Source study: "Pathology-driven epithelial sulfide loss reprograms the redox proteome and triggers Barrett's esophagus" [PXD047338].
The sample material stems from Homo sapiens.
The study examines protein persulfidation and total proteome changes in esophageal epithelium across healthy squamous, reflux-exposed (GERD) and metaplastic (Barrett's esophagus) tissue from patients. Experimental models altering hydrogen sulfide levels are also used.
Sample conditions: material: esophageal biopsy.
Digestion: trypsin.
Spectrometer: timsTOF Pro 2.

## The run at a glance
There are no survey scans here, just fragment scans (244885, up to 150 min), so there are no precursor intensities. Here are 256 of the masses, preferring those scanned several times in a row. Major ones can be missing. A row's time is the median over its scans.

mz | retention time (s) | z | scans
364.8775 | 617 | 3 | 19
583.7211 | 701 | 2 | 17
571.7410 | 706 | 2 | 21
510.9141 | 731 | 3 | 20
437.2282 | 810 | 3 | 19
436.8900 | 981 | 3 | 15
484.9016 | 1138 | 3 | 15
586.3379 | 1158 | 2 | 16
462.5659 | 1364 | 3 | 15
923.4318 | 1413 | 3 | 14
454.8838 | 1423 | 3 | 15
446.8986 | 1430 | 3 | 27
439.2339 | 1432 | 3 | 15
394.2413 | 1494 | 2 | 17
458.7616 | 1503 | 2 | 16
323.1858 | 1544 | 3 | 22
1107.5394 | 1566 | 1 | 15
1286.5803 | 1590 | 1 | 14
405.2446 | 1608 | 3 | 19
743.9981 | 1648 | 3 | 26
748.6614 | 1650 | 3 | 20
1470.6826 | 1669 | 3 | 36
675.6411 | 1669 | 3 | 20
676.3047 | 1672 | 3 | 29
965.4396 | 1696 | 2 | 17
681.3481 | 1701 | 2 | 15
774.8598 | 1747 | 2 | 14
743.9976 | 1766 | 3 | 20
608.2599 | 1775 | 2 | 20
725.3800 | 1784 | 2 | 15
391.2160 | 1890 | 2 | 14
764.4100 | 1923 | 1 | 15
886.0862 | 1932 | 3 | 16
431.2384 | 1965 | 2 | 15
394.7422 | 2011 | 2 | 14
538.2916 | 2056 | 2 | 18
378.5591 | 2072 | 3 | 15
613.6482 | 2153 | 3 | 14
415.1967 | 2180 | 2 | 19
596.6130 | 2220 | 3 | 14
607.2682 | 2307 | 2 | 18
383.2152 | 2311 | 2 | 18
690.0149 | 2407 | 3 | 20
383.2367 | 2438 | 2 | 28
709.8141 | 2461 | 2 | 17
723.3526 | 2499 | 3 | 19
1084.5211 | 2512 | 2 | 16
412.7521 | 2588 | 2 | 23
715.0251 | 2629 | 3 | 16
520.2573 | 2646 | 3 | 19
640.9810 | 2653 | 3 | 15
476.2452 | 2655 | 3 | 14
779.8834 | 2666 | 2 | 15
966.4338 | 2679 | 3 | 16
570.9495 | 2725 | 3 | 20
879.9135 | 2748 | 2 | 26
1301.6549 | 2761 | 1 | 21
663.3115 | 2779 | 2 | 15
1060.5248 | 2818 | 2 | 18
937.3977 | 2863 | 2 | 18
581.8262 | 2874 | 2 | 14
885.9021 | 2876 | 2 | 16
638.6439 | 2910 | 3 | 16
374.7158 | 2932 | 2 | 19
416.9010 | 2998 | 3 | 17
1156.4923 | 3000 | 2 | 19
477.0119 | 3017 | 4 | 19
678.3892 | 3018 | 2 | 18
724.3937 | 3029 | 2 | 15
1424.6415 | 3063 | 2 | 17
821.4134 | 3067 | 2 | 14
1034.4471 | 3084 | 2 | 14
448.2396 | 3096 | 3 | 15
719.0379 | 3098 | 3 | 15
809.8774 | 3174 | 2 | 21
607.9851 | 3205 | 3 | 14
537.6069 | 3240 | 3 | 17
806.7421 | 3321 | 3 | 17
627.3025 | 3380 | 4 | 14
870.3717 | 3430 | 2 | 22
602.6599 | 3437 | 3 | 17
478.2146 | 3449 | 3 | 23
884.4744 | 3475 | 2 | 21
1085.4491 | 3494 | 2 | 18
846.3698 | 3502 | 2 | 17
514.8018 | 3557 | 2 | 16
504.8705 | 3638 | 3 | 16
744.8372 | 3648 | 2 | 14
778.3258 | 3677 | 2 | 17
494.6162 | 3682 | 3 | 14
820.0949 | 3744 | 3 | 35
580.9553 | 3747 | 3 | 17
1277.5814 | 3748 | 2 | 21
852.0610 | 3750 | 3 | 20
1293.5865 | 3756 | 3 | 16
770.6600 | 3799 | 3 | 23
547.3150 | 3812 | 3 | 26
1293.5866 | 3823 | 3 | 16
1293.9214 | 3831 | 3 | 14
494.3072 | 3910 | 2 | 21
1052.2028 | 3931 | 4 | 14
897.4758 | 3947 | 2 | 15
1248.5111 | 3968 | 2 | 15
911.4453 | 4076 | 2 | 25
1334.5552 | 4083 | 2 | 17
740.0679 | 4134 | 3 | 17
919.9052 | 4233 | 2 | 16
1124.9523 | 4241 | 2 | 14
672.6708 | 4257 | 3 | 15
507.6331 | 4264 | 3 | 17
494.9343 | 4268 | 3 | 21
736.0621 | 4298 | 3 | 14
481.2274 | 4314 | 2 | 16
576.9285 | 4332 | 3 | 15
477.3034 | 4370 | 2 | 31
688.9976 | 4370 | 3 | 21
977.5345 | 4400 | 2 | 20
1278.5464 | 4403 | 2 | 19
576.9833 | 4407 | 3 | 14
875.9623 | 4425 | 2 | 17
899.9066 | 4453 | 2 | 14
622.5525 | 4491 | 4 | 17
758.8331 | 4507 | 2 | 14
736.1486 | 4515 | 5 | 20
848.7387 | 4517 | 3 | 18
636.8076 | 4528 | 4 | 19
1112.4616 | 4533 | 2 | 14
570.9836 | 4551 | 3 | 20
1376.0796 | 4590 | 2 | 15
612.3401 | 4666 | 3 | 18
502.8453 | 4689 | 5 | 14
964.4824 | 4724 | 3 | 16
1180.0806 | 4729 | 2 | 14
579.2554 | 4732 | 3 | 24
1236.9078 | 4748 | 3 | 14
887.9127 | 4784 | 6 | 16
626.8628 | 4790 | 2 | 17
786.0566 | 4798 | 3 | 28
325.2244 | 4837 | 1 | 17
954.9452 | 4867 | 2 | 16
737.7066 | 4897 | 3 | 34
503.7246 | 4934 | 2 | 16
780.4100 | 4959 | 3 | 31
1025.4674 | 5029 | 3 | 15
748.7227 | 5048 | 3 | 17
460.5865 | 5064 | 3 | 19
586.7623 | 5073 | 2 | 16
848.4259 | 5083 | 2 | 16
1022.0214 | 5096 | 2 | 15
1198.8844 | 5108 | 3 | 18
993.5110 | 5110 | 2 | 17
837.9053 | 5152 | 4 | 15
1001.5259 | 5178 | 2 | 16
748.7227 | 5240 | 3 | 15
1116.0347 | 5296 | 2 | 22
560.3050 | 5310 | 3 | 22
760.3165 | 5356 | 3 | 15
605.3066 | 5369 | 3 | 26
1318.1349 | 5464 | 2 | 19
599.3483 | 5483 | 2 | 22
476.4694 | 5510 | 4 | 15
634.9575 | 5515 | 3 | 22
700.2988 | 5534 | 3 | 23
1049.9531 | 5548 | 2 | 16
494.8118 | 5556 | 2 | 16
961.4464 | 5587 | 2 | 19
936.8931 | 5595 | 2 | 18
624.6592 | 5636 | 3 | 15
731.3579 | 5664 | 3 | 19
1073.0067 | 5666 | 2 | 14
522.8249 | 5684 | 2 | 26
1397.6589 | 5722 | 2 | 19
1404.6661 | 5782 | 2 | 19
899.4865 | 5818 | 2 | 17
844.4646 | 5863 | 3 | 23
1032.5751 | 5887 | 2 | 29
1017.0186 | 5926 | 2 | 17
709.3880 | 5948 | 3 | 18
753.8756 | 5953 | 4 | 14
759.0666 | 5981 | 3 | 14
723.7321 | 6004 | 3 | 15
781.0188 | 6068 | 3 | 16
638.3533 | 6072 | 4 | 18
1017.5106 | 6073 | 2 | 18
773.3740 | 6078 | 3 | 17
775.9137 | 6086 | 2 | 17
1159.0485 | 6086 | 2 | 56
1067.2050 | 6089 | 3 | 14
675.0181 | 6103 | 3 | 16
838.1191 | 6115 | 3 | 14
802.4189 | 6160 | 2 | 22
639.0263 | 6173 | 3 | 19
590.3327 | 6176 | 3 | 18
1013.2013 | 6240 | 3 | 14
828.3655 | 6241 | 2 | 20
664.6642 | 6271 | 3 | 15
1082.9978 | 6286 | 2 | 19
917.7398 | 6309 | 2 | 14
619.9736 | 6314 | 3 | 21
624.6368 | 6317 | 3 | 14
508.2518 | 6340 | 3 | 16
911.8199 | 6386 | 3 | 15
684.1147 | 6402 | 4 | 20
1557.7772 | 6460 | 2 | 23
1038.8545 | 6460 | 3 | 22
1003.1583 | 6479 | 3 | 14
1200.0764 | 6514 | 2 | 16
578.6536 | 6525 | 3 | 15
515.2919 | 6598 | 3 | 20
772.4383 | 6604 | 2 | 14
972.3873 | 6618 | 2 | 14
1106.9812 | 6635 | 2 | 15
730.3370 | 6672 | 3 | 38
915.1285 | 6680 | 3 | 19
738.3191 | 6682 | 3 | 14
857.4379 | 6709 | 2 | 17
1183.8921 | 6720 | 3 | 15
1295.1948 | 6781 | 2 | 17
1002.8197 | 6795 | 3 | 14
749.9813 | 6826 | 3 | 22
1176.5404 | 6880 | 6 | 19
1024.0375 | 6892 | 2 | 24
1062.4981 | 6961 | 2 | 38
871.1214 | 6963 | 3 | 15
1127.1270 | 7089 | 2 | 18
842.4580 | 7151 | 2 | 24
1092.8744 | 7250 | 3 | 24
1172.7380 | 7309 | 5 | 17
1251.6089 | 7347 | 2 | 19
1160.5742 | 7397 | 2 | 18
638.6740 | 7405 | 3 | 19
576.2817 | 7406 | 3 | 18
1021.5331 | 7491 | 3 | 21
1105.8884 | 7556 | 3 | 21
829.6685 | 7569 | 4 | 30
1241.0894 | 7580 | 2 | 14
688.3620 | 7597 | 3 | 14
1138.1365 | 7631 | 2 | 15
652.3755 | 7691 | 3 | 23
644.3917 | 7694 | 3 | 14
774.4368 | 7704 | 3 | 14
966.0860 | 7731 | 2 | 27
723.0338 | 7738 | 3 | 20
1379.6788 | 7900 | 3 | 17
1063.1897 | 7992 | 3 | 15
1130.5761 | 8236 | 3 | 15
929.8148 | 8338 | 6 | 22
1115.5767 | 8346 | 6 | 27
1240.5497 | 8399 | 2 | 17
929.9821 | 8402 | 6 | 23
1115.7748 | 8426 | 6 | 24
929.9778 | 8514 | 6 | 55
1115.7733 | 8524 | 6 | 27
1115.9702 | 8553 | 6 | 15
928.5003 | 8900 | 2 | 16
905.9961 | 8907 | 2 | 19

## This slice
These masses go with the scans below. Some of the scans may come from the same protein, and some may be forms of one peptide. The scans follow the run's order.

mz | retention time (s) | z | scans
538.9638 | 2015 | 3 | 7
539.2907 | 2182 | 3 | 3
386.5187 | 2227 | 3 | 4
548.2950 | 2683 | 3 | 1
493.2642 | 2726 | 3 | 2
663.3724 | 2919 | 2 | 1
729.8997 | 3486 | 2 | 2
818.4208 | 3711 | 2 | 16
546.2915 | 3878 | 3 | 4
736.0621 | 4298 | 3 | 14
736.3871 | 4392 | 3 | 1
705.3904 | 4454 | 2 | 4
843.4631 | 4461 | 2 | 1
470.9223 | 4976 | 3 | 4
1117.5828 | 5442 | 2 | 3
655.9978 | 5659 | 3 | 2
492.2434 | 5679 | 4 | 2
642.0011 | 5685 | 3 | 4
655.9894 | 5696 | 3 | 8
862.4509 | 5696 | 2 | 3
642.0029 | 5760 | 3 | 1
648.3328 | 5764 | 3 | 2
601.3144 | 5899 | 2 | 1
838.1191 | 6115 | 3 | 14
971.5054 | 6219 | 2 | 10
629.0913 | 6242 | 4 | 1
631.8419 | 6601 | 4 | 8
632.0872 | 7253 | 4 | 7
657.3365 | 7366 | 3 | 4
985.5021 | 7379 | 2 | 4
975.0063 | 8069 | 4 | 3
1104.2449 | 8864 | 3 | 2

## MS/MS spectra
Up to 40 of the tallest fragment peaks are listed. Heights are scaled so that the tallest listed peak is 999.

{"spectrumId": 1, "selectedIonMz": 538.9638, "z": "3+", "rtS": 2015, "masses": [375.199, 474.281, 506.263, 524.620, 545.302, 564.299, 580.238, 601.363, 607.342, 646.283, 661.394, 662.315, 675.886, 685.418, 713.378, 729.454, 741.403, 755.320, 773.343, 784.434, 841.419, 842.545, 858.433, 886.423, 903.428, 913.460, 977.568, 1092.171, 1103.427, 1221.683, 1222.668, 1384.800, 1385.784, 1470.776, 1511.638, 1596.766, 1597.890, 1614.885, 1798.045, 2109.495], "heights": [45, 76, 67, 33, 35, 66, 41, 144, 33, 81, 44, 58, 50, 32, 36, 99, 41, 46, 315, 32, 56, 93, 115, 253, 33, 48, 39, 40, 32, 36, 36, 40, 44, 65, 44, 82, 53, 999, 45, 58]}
Ranking:
  TEEREQIKLLNNK | 99%
From: Keratin, type II cytoskeletal 4 (KRT4, P19013) (or a close relative), a common contaminant
Assigned peaks:
y3 375.199
b9^2+ 564.299
y5 601.363
y6 729.454
b6-H2O 755.320
b6 773.343
y7 842.545
a7 858.433
b7 886.423
b10-H2O 1222.668
y11 1384.800
precursor 1614.885

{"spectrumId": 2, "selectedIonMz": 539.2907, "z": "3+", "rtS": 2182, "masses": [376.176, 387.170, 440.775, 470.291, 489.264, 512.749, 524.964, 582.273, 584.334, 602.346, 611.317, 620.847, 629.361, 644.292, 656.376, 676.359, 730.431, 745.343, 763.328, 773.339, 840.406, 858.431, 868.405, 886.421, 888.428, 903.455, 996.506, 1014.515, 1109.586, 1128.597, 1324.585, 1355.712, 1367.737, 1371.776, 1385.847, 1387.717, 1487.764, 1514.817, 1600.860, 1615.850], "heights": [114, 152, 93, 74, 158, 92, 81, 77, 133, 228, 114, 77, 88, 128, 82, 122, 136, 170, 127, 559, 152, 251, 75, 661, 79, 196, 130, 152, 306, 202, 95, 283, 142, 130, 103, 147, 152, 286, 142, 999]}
Compared with scan 1, this peptide measures about 0.98 Da heavier. The peaks in common include scan 1's b6 and b7. Shifted by that mass: scan 1's y3 to 376.176, y5 to 602.346.
Ranking:
  TEEREQIKLLNN(deam)K | 55%
  TEEREQIKLLN(deam)NK | 45%
The peaks do not settle the modification site.
From: Keratin, type II cytoskeletal 4 (KRT4, P19013) (or a close relative), a common contaminant
Assigned peaks for the first candidate:
y3 376.176
b6^2+ 387.170
y4 489.264
y5 602.346
b10^2+ 620.847
a6 745.343
b6 773.339
a7 858.431
b7-H2O 868.405
b7 886.421
b8-H2O 996.506
b8 1014.515
b9-H2O 1109.586
y12 1514.817
precursor 1615.850

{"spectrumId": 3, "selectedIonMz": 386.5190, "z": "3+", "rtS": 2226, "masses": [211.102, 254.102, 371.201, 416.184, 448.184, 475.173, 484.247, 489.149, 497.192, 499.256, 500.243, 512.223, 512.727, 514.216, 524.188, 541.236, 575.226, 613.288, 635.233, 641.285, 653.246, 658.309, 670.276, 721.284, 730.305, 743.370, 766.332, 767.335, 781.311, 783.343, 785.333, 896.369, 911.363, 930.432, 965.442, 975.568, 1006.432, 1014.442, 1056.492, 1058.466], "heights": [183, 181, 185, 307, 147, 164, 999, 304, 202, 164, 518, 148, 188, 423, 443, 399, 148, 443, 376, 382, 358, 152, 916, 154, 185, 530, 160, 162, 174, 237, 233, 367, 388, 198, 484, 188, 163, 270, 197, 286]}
Ranking:
  VQFLEQQNK with an aluminium ion in place of three protons (+23.958 Da) (unlocalised) | 90%
From: Keratin, type II cytoskeletal 4 (KRT4, P19013) (or a close relative), a common contaminant
Assigned peaks:
y3-H2O 371.201
y4-NH3 500.243
a5 613.288
b5 641.285
y5-NH3 653.246
y5 670.276
y6-NH3 766.332
y6 783.343
y7 930.432
y8 1058.466

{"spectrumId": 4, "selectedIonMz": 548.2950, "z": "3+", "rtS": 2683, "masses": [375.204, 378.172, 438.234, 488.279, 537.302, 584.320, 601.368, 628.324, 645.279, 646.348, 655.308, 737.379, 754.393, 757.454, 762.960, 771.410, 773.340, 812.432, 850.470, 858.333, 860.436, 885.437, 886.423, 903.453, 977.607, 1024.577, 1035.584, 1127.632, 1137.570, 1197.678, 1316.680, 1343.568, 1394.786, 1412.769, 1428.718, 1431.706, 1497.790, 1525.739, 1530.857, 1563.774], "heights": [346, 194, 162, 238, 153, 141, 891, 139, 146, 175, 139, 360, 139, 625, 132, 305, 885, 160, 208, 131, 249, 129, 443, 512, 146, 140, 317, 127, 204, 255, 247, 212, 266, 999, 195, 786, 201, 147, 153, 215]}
Relative to scan 1, the neutral mass is about 27.99 Da heavier. The peaks in common include that scan's b6, b7, y3 and y5. Shifted by that mass: scan 1's y6 to 757.454, y11 to 1412.769.
Ranking:
  TEEREQIK(fo)LLNNK | 90%
From: Keratin, type II cytoskeletal 4 (KRT4, P19013) (or a close relative), a common contaminant
Assigned peaks:
y3 375.204
b6-H2O^2+ 378.172
y4 488.279
y5 601.368
b5 645.279
y6 757.454
y12^2+ 771.410
b6 773.340
b7 886.423
y9 1127.632
b9-H2O 1137.570
y11-H2O 1394.786
y11 1412.769

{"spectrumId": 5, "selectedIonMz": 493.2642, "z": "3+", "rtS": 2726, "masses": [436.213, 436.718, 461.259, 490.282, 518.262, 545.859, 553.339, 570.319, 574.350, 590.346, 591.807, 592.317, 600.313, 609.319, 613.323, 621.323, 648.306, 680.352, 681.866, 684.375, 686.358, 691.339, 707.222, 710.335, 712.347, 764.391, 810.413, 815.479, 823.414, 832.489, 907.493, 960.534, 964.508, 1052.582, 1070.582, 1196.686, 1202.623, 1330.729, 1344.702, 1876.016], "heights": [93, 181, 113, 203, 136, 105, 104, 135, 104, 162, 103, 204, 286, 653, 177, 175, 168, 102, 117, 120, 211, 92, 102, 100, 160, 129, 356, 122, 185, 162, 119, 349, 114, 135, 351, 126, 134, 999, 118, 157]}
Ranking: not identified

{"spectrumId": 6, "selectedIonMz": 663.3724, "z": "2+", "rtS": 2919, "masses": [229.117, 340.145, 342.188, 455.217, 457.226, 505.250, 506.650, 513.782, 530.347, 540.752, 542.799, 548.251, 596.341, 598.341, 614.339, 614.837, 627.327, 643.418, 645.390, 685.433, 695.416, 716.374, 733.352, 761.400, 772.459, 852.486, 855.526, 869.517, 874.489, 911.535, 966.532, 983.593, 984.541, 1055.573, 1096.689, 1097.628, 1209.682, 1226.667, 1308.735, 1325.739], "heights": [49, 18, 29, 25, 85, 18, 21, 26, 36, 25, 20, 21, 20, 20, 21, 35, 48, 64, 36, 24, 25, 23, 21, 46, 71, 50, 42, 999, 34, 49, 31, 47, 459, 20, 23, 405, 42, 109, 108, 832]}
Ranking:
  VELDPEIQKVR | 50%
  VEIDPEIQKVR | 50%
The I/L forms fit the peaks equally well.
From: Keratin, type II cytoskeletal 4 (KRT4, P19013) (or a close relative), a common contaminant
Assigned peaks for the first candidate:
b2 229.117
b4 457.226
internal-PEIQK 596.341
y5 643.418
y6 772.459
y7-NH3 852.486
y7 869.517
y8-H2O 966.532
y8 984.541
y9 1097.628
y10 1226.667
precursor 1325.739

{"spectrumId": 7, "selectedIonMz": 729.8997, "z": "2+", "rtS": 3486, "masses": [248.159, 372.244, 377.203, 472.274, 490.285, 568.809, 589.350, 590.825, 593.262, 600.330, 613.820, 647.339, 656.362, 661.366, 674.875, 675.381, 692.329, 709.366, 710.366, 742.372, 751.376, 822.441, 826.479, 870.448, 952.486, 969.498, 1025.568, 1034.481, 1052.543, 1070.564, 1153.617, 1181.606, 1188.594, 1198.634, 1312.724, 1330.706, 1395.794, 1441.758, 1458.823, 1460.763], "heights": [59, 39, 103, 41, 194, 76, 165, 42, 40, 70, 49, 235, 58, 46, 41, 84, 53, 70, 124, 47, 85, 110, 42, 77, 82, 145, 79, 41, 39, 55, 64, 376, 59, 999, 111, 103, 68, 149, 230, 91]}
Ranking:
  FLE(-h2o)QQNKVLETK | 90%
From: Keratin, type II cytoskeletal 4 (KRT4, P19013) (or a close relative), a common contaminant
Assigned peaks:
y2 248.159
y3 377.203
y4-H2O 472.274
y4 490.285
y5 589.350
y10-H2O^2+ 590.825
y11^2+ 656.362
b7 870.448
b8-NH3 952.486
b8 969.498
y9-NH3 1070.564
y10-NH3 1181.606
y10 1198.634

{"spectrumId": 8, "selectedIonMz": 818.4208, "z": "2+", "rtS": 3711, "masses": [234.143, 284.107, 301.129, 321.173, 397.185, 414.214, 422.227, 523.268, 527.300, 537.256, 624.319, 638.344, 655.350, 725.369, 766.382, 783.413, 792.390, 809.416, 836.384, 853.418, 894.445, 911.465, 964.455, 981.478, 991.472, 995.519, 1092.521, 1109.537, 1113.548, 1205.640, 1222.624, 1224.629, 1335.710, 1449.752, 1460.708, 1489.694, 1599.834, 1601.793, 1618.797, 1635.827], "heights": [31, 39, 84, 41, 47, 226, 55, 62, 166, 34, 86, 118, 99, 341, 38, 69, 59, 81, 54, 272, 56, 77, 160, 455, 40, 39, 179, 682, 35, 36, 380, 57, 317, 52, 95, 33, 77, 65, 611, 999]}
Ranking:
  WNLLQQQTTTTSSK | 99%
From: Keratin, type II cytoskeletal 4 (KRT4, P19013) (or a close relative), a common contaminant
Assigned peaks:
y2 234.143
b2-NH3 284.107
b2 301.129
y3 321.173
b3-NH3 397.185
b3 414.214
y4 422.227
y5 523.268
b4 527.300
y6 624.319
b5 655.350
y7 725.369
b6-NH3 766.382
b6 783.413
precursor-H2O^2+ 809.416
y8-NH3 836.384
y8 853.418
b7-NH3 894.445
b7 911.465
y9-NH3 964.455
y9 981.478
y10-NH3 1092.521
y10 1109.537
b9 1113.548
y11 1222.624
y12 1335.710
y13 1449.752
precursor 1635.827

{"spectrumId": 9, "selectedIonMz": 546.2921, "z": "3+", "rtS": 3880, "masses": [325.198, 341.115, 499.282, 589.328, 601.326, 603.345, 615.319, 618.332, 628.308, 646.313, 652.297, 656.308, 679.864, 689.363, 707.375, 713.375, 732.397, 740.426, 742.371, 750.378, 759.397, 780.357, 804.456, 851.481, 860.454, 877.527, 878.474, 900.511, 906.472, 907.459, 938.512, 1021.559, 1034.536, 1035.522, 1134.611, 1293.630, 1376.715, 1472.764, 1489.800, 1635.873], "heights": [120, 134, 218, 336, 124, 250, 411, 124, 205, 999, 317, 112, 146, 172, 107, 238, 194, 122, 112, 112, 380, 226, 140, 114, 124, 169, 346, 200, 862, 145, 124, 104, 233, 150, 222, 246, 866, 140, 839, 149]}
Ranking:
  FIDKVQFLEQQNK | 99%
From: Keratin, type II cytoskeletal 4 (KRT4, P19013) (or a close relative), a common contaminant
Assigned peaks:
b5 603.345
y5-H2O 628.308
y5 646.313
b11-H2O^2+ 679.864
y6-NH3 742.371
y6 759.397
b7-H2O 860.454
b7 878.474
y7 906.472
b11 1376.715
b12-H2O 1472.764
y12 1489.800

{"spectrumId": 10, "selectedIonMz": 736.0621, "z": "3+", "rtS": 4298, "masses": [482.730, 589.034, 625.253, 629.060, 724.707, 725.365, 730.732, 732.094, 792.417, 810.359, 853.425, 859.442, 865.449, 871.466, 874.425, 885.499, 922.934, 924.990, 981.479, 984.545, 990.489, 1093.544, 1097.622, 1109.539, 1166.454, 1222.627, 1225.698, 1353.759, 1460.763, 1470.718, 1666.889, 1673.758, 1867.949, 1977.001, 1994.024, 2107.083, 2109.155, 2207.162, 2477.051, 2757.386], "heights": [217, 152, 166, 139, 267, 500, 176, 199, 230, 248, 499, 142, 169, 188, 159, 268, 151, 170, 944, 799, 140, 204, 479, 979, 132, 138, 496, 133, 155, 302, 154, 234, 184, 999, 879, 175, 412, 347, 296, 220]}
Compared with scan 8, this peptide measures about 570.34 Da heavier. Recurring here: scan 8's y7, y8, y9, y10 and y11. Shifted by that mass: that scan's b2 to 871.466 (b7 here), b3 to 984.545 (b8 here), b4 to 1097.622 (b9 here), b5 to 1225.698 (b10 here), b6 to 1353.759 (b11 here).
Ranking:
  VLETKWNLLQQQTTTTSSK | 90%
From: Keratin, type II cytoskeletal 4 (KRT4, P19013) (or a close relative), a common contaminant
Assigned peaks:
y9-NH3^2+ 482.730
y7 725.365
y8 853.425
b7 871.466
y9 981.479
b8 984.545
b9 1097.622
y10 1109.539
y11 1222.627
b10 1225.698
b11 1353.759
b14-NH3 1666.889
y17-NH3 1977.001
y17 1994.024
y18 2107.083

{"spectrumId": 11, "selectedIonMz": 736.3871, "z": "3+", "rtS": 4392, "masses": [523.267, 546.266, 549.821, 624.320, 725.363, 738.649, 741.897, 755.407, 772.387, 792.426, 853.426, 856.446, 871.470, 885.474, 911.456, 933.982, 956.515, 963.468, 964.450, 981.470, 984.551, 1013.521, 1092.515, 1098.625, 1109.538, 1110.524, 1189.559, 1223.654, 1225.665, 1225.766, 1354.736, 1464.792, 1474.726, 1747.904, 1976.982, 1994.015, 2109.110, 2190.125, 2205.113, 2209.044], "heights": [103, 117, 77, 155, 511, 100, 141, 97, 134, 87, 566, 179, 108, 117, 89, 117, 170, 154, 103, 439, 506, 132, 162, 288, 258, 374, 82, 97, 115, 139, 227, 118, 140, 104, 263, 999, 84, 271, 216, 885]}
Ranking:
  VLETKWNLLQ(deam)QQTTTTSSK | 45%
From: Keratin, type II cytoskeletal 4 (KRT4, P19013) (or a close relative), a common contaminant, if the peptide is right
Assigned peaks:
y5 523.267
y6 624.320
y7 725.363
b12^2+ 741.897
b13^2+ 792.426
y8 853.426
b7 871.470
y9-H2O 963.468
y9-NH3 964.450
y9 981.470
b8 984.551
y10-H2O 1092.515
y10 1110.524
b11 1354.736
b12-H2O 1464.792
y15-NH3 1747.904
y17-H2O 1976.982

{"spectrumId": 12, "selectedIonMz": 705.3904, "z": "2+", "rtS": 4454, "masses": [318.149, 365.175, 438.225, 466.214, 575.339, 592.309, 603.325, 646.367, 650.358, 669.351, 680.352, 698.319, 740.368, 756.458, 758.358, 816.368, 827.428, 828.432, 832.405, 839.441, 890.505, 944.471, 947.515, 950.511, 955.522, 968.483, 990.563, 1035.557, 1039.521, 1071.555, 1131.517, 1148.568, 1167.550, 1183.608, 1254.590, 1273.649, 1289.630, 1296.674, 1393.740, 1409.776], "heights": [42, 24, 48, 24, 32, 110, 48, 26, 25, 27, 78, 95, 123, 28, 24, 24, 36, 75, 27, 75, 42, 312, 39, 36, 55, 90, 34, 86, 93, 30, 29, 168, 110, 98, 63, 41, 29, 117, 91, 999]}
Ranking:
  LLNNKFASFIDK | 99%
From: Keratin, type II cytoskeletal 4 (KRT4, P19013) (or a close relative), a common contaminant
Assigned peaks:
y10^2+ 592.309
y6 680.352
y7 827.428
y8 955.522
b9 1035.557
y10 1183.608
y11 1296.674
precursor 1409.776

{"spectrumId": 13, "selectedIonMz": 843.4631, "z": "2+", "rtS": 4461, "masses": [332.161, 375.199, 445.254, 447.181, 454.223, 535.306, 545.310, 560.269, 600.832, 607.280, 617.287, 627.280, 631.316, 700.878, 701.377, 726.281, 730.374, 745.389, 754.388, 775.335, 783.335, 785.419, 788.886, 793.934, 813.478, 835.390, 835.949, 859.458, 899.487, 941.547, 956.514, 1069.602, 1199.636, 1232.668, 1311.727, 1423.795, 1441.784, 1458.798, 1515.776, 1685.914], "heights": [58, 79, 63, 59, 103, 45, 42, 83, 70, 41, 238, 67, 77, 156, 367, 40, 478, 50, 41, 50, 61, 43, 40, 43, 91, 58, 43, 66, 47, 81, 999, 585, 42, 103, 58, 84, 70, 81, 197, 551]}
Ranking:
  VQFLEQQNKVLET(-h2o)K | 20%
  VQFLEQQNKVLE(-h2o)TK | 15%
The peaks do not settle the modification site.
From: Keratin, type II cytoskeletal 4 (KRT4, P19013) (or a close relative), a common contaminant, if the peptide is right
Assigned peaks for the first candidate:
b3 375.199
y9^2+ 535.306
b6 745.389
y13-NH3^2+ 785.419
y13^2+ 793.934
y7 813.478
y8 941.547
y9 1069.602
y11 1311.727
y12-NH3 1441.784
y12 1458.798

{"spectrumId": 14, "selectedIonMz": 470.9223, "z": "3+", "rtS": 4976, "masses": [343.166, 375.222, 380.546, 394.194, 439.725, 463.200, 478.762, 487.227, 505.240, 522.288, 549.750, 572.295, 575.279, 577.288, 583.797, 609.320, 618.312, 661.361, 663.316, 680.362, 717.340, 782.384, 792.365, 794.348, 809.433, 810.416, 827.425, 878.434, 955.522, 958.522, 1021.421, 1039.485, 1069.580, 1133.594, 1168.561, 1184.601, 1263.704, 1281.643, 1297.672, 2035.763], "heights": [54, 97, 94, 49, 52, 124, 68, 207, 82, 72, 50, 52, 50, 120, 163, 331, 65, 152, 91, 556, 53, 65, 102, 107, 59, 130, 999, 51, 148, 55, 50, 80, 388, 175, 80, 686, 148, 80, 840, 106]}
Against scan 12, the neutral mass is about 0.98 Da heavier. Recurring here: scan 12's y6, y7 and y8. Shifted by that mass: that scan's y10 to 1184.601, y11 to 1297.672.
Ranking:
  LLN(deam)NKFASFIDK | 55%
  LLNN(deam)KFASFIDK | 40%
The peaks do not settle the modification site.
From: Keratin, type II cytoskeletal 4 (KRT4, P19013) (or a close relative), a common contaminant
Assigned peaks for the first candidate:
y3 375.222
internal-N(deam)NKF 505.240
y4 522.288
y10-H2O^2+ 583.797
y5 609.320
y6 680.362
y7 827.425
y8 955.522
y10 1184.601
y11 1297.672

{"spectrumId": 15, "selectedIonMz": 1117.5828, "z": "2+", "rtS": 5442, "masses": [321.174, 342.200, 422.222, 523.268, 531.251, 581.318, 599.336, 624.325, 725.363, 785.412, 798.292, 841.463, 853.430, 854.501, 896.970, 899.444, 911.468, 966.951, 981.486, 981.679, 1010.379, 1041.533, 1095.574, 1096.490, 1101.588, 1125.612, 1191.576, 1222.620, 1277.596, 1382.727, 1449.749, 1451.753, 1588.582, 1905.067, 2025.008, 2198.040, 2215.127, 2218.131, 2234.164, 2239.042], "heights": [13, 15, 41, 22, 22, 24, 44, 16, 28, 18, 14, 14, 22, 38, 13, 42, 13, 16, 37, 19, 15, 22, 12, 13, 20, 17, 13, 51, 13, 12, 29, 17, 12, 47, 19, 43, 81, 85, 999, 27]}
Compared with scan 10, this peptide measures about 27.99 Da heavier. Shared peaks include that scan's y7, y8, y9 and y11. Shifted by that mass: scan 10's b7 to 899.444, b9 to 1125.612.
Ranking:
  VLETK(fo)WNLLQQQTTTTSSK | 85%
From: Keratin, type II cytoskeletal 4 (KRT4, P19013) (or a close relative), a common contaminant
Assigned peaks:
y3 321.174
b3 342.200
y4 422.222
y5 523.268
b5-H2O 581.318
b5 599.336
y6 624.325
y7 725.363
b6 785.412
y8 853.430
b7 899.444
y9 981.486
b9 1125.612
y11 1222.620
y13 1449.749
precursor 2234.164

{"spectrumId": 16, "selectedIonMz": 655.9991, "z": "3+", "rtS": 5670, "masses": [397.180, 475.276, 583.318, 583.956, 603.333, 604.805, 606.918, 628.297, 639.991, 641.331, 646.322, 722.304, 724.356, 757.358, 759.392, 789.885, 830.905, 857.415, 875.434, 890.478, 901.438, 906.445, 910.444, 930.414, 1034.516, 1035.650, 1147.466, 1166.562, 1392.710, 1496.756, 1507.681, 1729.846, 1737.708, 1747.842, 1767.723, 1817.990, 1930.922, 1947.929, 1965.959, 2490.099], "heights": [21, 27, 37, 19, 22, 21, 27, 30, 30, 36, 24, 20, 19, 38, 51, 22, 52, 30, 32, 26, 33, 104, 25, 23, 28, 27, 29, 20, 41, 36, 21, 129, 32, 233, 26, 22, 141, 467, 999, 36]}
Ranking:
  FASFIDKVQFLEQQNK plus an aluminium ion in place of three protons (+23.958 Da), site not determined | 40%
From: Keratin, type II cytoskeletal 4 (KRT4, P19013) (or a close relative), a common contaminant, if the peptide is right
Assigned peaks:
y5-H2O 628.297
y6 759.392
y13^2+ 830.905
y15-NH3^2+ 901.438
y7 906.445
y8 1034.516
y14-H2O 1729.846
y14 1747.842

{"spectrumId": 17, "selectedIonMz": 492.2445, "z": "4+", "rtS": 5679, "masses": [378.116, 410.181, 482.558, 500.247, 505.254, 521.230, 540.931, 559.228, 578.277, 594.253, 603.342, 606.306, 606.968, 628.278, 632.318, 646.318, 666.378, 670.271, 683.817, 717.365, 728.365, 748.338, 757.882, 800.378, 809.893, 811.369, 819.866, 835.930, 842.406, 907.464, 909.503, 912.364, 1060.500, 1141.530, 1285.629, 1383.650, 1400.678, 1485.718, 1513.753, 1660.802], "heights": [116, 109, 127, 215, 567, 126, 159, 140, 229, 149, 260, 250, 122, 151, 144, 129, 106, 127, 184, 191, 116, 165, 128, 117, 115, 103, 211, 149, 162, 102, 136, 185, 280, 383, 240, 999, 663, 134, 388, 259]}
Ranking: not identified

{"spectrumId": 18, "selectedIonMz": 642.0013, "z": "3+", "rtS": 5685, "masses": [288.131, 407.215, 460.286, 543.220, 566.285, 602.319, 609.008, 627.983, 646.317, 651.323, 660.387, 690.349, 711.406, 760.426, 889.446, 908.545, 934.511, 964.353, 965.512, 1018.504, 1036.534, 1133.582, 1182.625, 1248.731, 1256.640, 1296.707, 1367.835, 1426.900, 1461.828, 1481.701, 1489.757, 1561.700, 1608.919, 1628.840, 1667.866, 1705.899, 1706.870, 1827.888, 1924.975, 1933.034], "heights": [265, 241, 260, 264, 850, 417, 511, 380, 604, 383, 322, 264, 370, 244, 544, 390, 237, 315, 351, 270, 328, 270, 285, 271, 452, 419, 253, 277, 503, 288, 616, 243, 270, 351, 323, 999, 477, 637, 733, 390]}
Ranking: not identified

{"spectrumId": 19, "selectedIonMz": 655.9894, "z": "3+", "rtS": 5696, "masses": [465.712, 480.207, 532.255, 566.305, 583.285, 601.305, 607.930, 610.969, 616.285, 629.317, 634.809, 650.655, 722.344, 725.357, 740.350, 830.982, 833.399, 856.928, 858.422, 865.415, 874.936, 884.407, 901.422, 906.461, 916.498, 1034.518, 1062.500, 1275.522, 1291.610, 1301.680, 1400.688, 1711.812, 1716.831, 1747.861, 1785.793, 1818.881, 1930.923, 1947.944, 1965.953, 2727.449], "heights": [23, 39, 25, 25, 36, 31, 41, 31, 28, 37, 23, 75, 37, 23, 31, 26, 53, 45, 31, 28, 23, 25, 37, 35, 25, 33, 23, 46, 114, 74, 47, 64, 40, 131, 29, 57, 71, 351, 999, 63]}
Ranking:
  FASFIDKVQFLEQQNK and an aluminium ion in place of three protons (+23.958 Da), position not fixed by the fragments | 30%
From: Keratin, type II cytoskeletal 4 (KRT4, P19013) (or a close relative), a common contaminant, if the peptide is right
Assigned peaks:
y7^2+ 465.712
b5 566.305
y10-NH3^2+ 634.809
b12^2+ 725.357
y14-H2O^2+ 865.415
b15-H2O^2+ 901.422
y11 1400.688
y14 1747.861
y15 1818.881

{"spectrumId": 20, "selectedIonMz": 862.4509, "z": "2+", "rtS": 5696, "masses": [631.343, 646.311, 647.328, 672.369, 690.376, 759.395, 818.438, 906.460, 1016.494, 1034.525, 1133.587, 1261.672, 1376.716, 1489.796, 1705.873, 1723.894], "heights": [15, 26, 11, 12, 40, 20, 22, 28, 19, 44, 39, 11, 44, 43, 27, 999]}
Relative to scan 9, the neutral mass is about 87.03 Da heavier. The peaks in common include scan 9's y5, y6, y7 and y12. Moved by the same mass: scan 9's b5 to 690.376 (b6 here).
Ranking:
  SFIDKVQFLEQQNK | 99%
From: Keratin, type II cytoskeletal 4 (KRT4, P19013) (or a close relative), a common contaminant
Assigned peaks:
y10^2+ 631.343
y5 646.311
b6-H2O 672.369
b6 690.376
y6 759.395
b7 818.438
y7 906.460
y8 1034.525
y9 1133.587
y10 1261.672
y11 1376.716
y12 1489.796
precursor 1723.894

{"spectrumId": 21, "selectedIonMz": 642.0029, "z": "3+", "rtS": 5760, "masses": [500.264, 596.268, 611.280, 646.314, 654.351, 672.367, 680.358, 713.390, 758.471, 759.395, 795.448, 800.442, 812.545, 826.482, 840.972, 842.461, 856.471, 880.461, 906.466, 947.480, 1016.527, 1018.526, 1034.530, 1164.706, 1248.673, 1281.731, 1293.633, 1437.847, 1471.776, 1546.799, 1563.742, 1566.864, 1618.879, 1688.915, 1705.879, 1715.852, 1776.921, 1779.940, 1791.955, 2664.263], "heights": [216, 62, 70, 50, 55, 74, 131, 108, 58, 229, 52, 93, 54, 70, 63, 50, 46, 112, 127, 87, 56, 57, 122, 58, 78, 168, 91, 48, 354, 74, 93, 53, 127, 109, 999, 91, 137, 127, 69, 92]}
Compared with scan 20, this peptide measures about 200.10 Da heavier. The peaks in common include that scan's y5, y6, y7 and y8. Moved by the same mass: scan 20's b7 to 1018.526 (b9 here).
Ranking:
  FASFID(-h2o)KVQFLEQQNK | 55%
  FAS(-h2o)FIDKVQFLEQQNK | 25%
The peaks do not settle the modification site.
From: Keratin, type II cytoskeletal 4 (KRT4, P19013) (or a close relative), a common contaminant
Assigned peaks for the first candidate:
y5 646.314
y6 759.395
y7 906.466
y8-H2O 1016.527
b9 1018.526
y8 1034.530
y12 1471.776
y13 1618.879
y14 1705.879
y15 1776.921

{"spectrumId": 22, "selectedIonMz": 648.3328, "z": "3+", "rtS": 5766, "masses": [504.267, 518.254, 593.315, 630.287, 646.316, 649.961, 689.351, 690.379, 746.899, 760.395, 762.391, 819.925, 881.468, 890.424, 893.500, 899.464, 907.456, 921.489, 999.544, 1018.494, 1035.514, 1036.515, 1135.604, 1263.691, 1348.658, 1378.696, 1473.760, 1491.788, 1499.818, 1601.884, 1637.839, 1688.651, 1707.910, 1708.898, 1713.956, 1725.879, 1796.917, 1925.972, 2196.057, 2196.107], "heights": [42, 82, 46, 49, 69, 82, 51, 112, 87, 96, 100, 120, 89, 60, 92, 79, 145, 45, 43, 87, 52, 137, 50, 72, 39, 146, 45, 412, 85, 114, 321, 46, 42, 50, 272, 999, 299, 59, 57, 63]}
Ranking:
  FASFIDKVQFLEQQN(deam)K | 60%
  FASFIDKVQFLEQQ(deam)NK | 15%
  FASFIDKVQFLEQ(deam)QNK | 15%
The peaks do not settle the modification site.
From: Keratin, type II cytoskeletal 4 (KRT4, P19013) (or a close relative), a common contaminant
Assigned peaks for the first candidate:
y4 518.254
y11^2+ 689.351
y6 760.395
y7-NH3 890.424
y7 907.456
y8-NH3 1018.494
y8 1035.514
y12-NH3 1473.760
y13 1637.839
b15 1796.917

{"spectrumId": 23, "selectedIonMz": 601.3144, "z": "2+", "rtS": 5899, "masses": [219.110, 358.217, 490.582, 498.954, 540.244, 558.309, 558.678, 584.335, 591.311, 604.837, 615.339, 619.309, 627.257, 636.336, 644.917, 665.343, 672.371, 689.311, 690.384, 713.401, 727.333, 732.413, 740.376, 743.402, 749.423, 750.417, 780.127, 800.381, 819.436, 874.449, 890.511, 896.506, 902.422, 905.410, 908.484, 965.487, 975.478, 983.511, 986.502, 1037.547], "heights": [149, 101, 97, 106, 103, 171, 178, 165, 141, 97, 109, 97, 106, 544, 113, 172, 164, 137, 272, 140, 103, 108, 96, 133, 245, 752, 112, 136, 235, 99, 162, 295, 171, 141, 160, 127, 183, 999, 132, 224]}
Ranking:
  FASFIDKVQF | 70%
From: Keratin, type II cytoskeletal 4 (KRT4, P19013) (or a close relative), a common contaminant, if the peptide is right
Assigned peaks:
b2 219.110
y5-NH3 619.309
y5 636.336
y6 749.423
b8 908.484
y8 983.511
y9-NH3 1037.547

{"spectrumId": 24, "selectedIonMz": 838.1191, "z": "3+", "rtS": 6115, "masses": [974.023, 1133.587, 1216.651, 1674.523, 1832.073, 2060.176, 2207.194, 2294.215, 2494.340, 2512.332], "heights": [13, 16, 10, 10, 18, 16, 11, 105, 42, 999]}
Ranking:
  FASFIDKVQFLEQQNKVLETK | 90%
From: Keratin, type II cytoskeletal 4 (KRT4, P19013) (or a close relative), a common contaminant
Assigned peaks:
y16^2+ 974.023
y10 1216.651
y17 2060.176
y18 2207.194
y19 2294.215
precursor 2512.332

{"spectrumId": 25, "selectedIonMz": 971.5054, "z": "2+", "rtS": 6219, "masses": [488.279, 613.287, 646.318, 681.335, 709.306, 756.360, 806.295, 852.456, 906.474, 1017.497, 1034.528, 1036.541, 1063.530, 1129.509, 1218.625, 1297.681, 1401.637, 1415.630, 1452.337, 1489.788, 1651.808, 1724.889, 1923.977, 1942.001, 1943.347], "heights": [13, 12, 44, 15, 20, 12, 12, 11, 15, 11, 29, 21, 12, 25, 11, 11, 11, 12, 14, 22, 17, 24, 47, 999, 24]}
Against scan 20, the neutral mass is about 218.11 Da heavier. The peaks in common include that scan's y5, y7, y8 and y12. Shifted by that mass: scan 20's b7 to 1036.541 (b9 here).
Ranking:
  FASFIDKVQFLEQQNK | 90%
From: Keratin, type II cytoskeletal 4 (KRT4, P19013) (or a close relative), a common contaminant
Assigned peaks:
y5 646.318
b6 681.335
y7 906.474
y8-NH3 1017.497
y8 1034.528
b9 1036.541
y12 1489.788
precursor 1942.001

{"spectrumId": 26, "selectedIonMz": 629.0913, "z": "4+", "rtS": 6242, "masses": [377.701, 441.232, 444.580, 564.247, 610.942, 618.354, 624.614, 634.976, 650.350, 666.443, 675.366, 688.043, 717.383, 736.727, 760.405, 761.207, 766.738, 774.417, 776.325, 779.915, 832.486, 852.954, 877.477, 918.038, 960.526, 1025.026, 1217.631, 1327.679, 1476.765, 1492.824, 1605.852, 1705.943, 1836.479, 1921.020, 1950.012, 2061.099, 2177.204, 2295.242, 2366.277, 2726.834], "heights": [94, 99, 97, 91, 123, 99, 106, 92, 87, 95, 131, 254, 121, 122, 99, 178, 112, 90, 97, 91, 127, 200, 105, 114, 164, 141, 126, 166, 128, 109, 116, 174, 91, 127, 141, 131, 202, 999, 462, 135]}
Against scan 25, this peptide measures about 571.34 Da heavier. Moved by the same mass: that scan's y5 to 1217.631 (y10 here), y8 to 1605.852 (y13 here), y12 to 2061.099 (y17 here).
Ranking:
  FASFIDKVQFLEQQN(deam)KVLETK | 85%
From: Keratin, type II cytoskeletal 4 (KRT4, P19013) (or a close relative), a common contaminant
Assigned peaks:
b17^3+ 675.366
y18^3+ 736.727
y7 832.486
y14^2+ 852.954
y8 960.526
y10 1217.631
y13 1605.852
y17 2061.099
y19 2295.242
y20 2366.277

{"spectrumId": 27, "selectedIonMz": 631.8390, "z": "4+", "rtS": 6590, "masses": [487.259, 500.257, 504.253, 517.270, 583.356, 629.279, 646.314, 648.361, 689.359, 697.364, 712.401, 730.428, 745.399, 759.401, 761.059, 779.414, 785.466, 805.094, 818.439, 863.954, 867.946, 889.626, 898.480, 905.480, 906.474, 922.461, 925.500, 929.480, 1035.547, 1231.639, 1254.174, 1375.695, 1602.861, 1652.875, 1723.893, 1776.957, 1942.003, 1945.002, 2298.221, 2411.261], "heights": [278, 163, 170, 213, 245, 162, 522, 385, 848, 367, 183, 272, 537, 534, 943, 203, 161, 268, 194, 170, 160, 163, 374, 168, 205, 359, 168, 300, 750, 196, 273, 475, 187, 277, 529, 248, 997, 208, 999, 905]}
Compared with scan 20, this peptide measures about 800.44 Da heavier. Recurring here: that scan's y5, y6 and y7.
Ranking:
  LLNNKFASFIDKVQFLEQQNK | 99%
From: Keratin, type II cytoskeletal 4 (KRT4, P19013) (or a close relative), a common contaminant
Assigned peaks:
internal-NNKF 504.253
y4 517.270
b5 583.356
y5-NH3 629.279
y5 646.314
b6-H2O 712.401
b6 730.428
y12^2+ 745.399
y6 759.401
y7 906.474
b9 1035.547
y14 1723.893
y15-H2O 1776.957
y16 1942.003
y19 2298.221
y20 2411.261

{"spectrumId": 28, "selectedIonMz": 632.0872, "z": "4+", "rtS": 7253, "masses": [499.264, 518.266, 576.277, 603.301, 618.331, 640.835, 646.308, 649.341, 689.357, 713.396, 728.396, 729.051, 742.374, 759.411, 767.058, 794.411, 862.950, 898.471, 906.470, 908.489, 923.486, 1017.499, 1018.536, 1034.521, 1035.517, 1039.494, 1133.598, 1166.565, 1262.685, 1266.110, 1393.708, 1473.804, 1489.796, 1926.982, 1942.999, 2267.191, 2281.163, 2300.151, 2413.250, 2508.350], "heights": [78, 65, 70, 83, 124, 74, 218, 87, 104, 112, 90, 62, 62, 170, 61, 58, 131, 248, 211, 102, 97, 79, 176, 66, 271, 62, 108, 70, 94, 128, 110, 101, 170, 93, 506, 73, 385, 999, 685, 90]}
Compared with scan 27, the neutral mass is about 0.99 Da heavier. The peaks in common include scan 27's y5, y6 and y7. Shifted by that mass: that scan's y16 to 1942.999.
Ranking:
  LLNNKFASFIDKVQ(deam)FLEQQNK | 95%
From: Keratin, type II cytoskeletal 4 (KRT4, P19013) (or a close relative), a common contaminant
Assigned peaks:
y4-H2O 499.264
y8^2+ 518.266
y5 646.308
y11^2+ 689.357
b6-NH3 713.396
y18^3+ 729.051
y6-NH3 742.374
y6 759.411
y19^3+ 767.058
y14^2+ 862.950
y15^2+ 898.471
y7 906.470
y8-H2O 1017.499
b9-NH3 1018.536
y8 1035.517
y10 1262.685
b13-NH3 1473.804
y16 1942.999
y19-H2O 2281.163

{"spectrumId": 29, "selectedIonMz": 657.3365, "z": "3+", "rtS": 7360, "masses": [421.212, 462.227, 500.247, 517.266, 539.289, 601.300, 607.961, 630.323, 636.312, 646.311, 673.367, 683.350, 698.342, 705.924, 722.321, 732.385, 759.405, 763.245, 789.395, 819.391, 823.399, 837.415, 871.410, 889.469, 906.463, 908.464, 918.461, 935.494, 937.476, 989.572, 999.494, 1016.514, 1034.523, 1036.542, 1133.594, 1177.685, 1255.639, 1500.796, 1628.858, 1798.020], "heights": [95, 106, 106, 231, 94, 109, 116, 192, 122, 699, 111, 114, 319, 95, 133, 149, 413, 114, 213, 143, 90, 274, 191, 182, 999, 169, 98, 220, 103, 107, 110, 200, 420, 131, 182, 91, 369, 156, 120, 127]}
Ranking:
  FASFIDK(fo)VQFLEQQNK | 40%
From: Keratin, type II cytoskeletal 4 (KRT4, P19013) (or a close relative), a common contaminant, if the peptide is right
Assigned peaks:
y4-NH3 500.247
y4 517.266
y5 646.311
y6 759.405
b7-H2O 819.391
b7 837.415
y7 906.463
b8-H2O 918.461
y8-H2O 1016.514
y8 1034.523
y9 1133.594
y12-NH3 1500.796

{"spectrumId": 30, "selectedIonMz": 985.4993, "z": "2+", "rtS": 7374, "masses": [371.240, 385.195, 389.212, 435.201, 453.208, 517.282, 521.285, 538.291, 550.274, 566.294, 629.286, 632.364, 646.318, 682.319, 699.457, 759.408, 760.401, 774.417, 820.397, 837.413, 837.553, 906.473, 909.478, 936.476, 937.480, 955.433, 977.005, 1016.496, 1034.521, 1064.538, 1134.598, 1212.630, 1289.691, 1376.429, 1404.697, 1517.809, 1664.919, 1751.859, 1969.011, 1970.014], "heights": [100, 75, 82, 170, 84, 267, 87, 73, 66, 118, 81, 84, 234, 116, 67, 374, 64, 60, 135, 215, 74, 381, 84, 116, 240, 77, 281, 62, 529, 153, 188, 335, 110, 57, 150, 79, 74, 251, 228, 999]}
Compared with scan 25, the neutral mass is about 27.99 Da heavier. Recurring here: that scan's y5, y7 and y8. Moved by the same mass: that scan's b9 to 1064.538, y12 to 1517.809.
Ranking:
  FASFIDK(fo)VQFLEQQNK | 90%
From: Keratin, type II cytoskeletal 4 (KRT4, P19013) (or a close relative), a common contaminant
Assigned peaks:
y3 389.212
b4-H2O 435.201
b4 453.208
y4 517.282
b5 566.294
y5-NH3 629.286
y5 646.318
y6 759.408
b7-NH3 820.397
b7 837.413
y7 906.473
b8 936.476
precursor-NH3^2+ 977.005
y8-H2O 1016.496
y8 1034.521
b9 1064.538
y10 1289.691
y11 1404.697
y12 1517.809

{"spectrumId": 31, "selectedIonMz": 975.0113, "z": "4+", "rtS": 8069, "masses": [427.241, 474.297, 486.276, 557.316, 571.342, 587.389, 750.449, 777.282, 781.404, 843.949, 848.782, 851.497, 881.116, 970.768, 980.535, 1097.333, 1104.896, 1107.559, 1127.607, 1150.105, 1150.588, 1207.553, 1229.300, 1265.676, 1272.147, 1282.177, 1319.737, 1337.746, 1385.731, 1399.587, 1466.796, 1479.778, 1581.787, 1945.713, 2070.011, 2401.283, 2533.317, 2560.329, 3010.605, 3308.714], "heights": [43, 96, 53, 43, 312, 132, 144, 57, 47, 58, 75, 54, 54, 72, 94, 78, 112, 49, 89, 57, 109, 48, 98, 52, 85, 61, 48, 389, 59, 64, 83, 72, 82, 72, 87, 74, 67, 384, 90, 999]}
Ranking:
  VLETKW(ox)NLLQQQTTTTSSKNLEPLFETYLSVLR | 35%
From: Keratin, type II cytoskeletal 4 (KRT4, P19013) (or a close relative), a common contaminant, if the peptide is right
Assigned peaks:
y4 474.297
b9^2+ 557.316
b5 571.342
y5 587.389
y6 750.449
y7 851.497
precursor-NH3^4+ 970.768
y8 980.535
y9 1127.607
y20^2+ 1150.105
b20-H2O^2+ 1150.588
b22-NH3^2+ 1272.147
y11-H2O 1319.737
y11 1337.746
b24^2+ 1385.731
y12 1466.796
b12-H2O 1479.778
b22 2560.329
y26 3010.605
y28-H2O 3308.714

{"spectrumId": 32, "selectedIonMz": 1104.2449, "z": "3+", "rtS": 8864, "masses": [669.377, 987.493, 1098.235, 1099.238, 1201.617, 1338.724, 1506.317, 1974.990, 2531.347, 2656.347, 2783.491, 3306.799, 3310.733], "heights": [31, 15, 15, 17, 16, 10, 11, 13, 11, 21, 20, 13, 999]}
Ranking:
  WNLLQQQTTTTSSKNLEPLFETYLSVLR | 60%
From: Keratin, type II cytoskeletal 4 (KRT4, P19013) (or a close relative), a common contaminant, if the peptide is right
Assigned peaks:
y11^2+ 669.377
b17^2+ 987.493
precursor-H2O^3+ 1098.235
y23 2656.347
precursor 3310.733

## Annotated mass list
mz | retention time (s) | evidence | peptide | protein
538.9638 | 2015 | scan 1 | TEEREQIKLLNNK | KRT4 (or a close relative), a contaminant
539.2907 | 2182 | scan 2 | TEEREQIKLLNN(deam)K (site uncertain) | KRT4 (or a close relative), a contaminant
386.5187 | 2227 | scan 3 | VQFLEQQNK, carrying an aluminium ion in place of three protons (+23.958 Da) at an undetermined site | KRT4 (or a close relative), a contaminant
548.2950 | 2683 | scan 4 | TEEREQIK(fo)LLNNK | KRT4 (or a close relative), a contaminant
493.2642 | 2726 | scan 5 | unlabelled | -
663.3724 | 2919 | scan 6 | VELDPEIQKVR (I or L uncertain) | KRT4 (or a close relative), a contaminant
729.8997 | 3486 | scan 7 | FLE(-h2o)QQNKVLETK | KRT4 (or a close relative), a contaminant
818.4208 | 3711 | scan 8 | WNLLQQQTTTTSSK | KRT4 (or a close relative), a contaminant
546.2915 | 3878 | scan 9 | FIDKVQFLEQQNK | KRT4 (or a close relative), a contaminant
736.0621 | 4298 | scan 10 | VLETKWNLLQQQTTTTSSK | KRT4 (or a close relative), a contaminant
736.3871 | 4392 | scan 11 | VLETKWNLLQ(deam)QQTTTTSSK (only a guess) | KRT4 (or a close relative), a contaminant, if the peptide is right
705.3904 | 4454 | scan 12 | LLNNKFASFIDK | KRT4 (or a close relative), a contaminant
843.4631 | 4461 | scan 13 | VQFLEQQNKVLET(-h2o)K (only a guess) | KRT4 (or a close relative), a contaminant, if the peptide is right
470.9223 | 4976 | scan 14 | LLN(deam)NKFASFIDK (site uncertain) | KRT4 (or a close relative), a contaminant
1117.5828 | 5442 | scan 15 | VLETK(fo)WNLLQQQTTTTSSK | KRT4 (or a close relative), a contaminant
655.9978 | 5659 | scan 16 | FASFIDKVQFLEQQNK, carrying an aluminium ion in place of three protons (+23.958 Da) at an undetermined site (only a guess) | KRT4 (or a close relative), a contaminant, if the peptide is right
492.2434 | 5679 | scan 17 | unlabelled | -
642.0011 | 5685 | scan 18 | unlabelled | -
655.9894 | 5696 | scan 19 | FASFIDKVQFLEQQNK with an aluminium ion in place of three protons (+23.958 Da); the site is not settled (only a guess) | KRT4 (or a close relative), a contaminant, if the peptide is right
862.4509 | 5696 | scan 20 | SFIDKVQFLEQQNK | KRT4 (or a close relative), a contaminant
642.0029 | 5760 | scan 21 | FASFID(-h2o)KVQFLEQQNK (site uncertain) | KRT4 (or a close relative), a contaminant
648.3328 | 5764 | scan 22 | FASFIDKVQFLEQQN(deam)K (site uncertain) | KRT4 (or a close relative), a contaminant
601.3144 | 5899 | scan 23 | FASFIDKVQF (uncertain) | KRT4 (or a close relative), a contaminant, if the peptide is right
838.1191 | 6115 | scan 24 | FASFIDKVQFLEQQNKVLETK | KRT4 (or a close relative), a contaminant
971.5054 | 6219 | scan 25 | FASFIDKVQFLEQQNK | KRT4 (or a close relative), a contaminant
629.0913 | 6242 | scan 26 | FASFIDKVQFLEQQN(deam)KVLETK | KRT4 (or a close relative), a contaminant
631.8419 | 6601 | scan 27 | LLNNKFASFIDKVQFLEQQNK | KRT4 (or a close relative), a contaminant
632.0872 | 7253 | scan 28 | LLNNKFASFIDKVQ(deam)FLEQQNK | KRT4 (or a close relative), a contaminant
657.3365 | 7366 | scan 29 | FASFIDK(fo)VQFLEQQNK (only a guess) | KRT4 (or a close relative), a contaminant, if the peptide is right
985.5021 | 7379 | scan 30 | FASFIDK(fo)VQFLEQQNK | KRT4 (or a close relative), a contaminant
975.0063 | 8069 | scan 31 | VLETKW(ox)NLLQQQTTTTSSKNLEPLFETYLSVLR (only a guess) | KRT4 (or a close relative), a contaminant, if the peptide is right
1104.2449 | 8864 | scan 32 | WNLLQQQTTTTSSKNLEPLFETYLSVLR (uncertain) | KRT4 (or a close relative), a contaminant, if the peptide is right

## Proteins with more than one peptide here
- Scans 1, 2, 3, 4, 6, 7, 8, 9, 10, 12, 14, 15, 20, 21, 22, 24, 25, 26, 27, 28 and 30: 12 peptides of Keratin, type II cytoskeletal 4 (KRT4, P19013), a common contaminant. These scans cover residues 124-182 of its 520 residues. 2 of the peptides could also come from a close relative. Scans 11, 13, 16, 19, 23, 29, 31 and 32 may belong here too.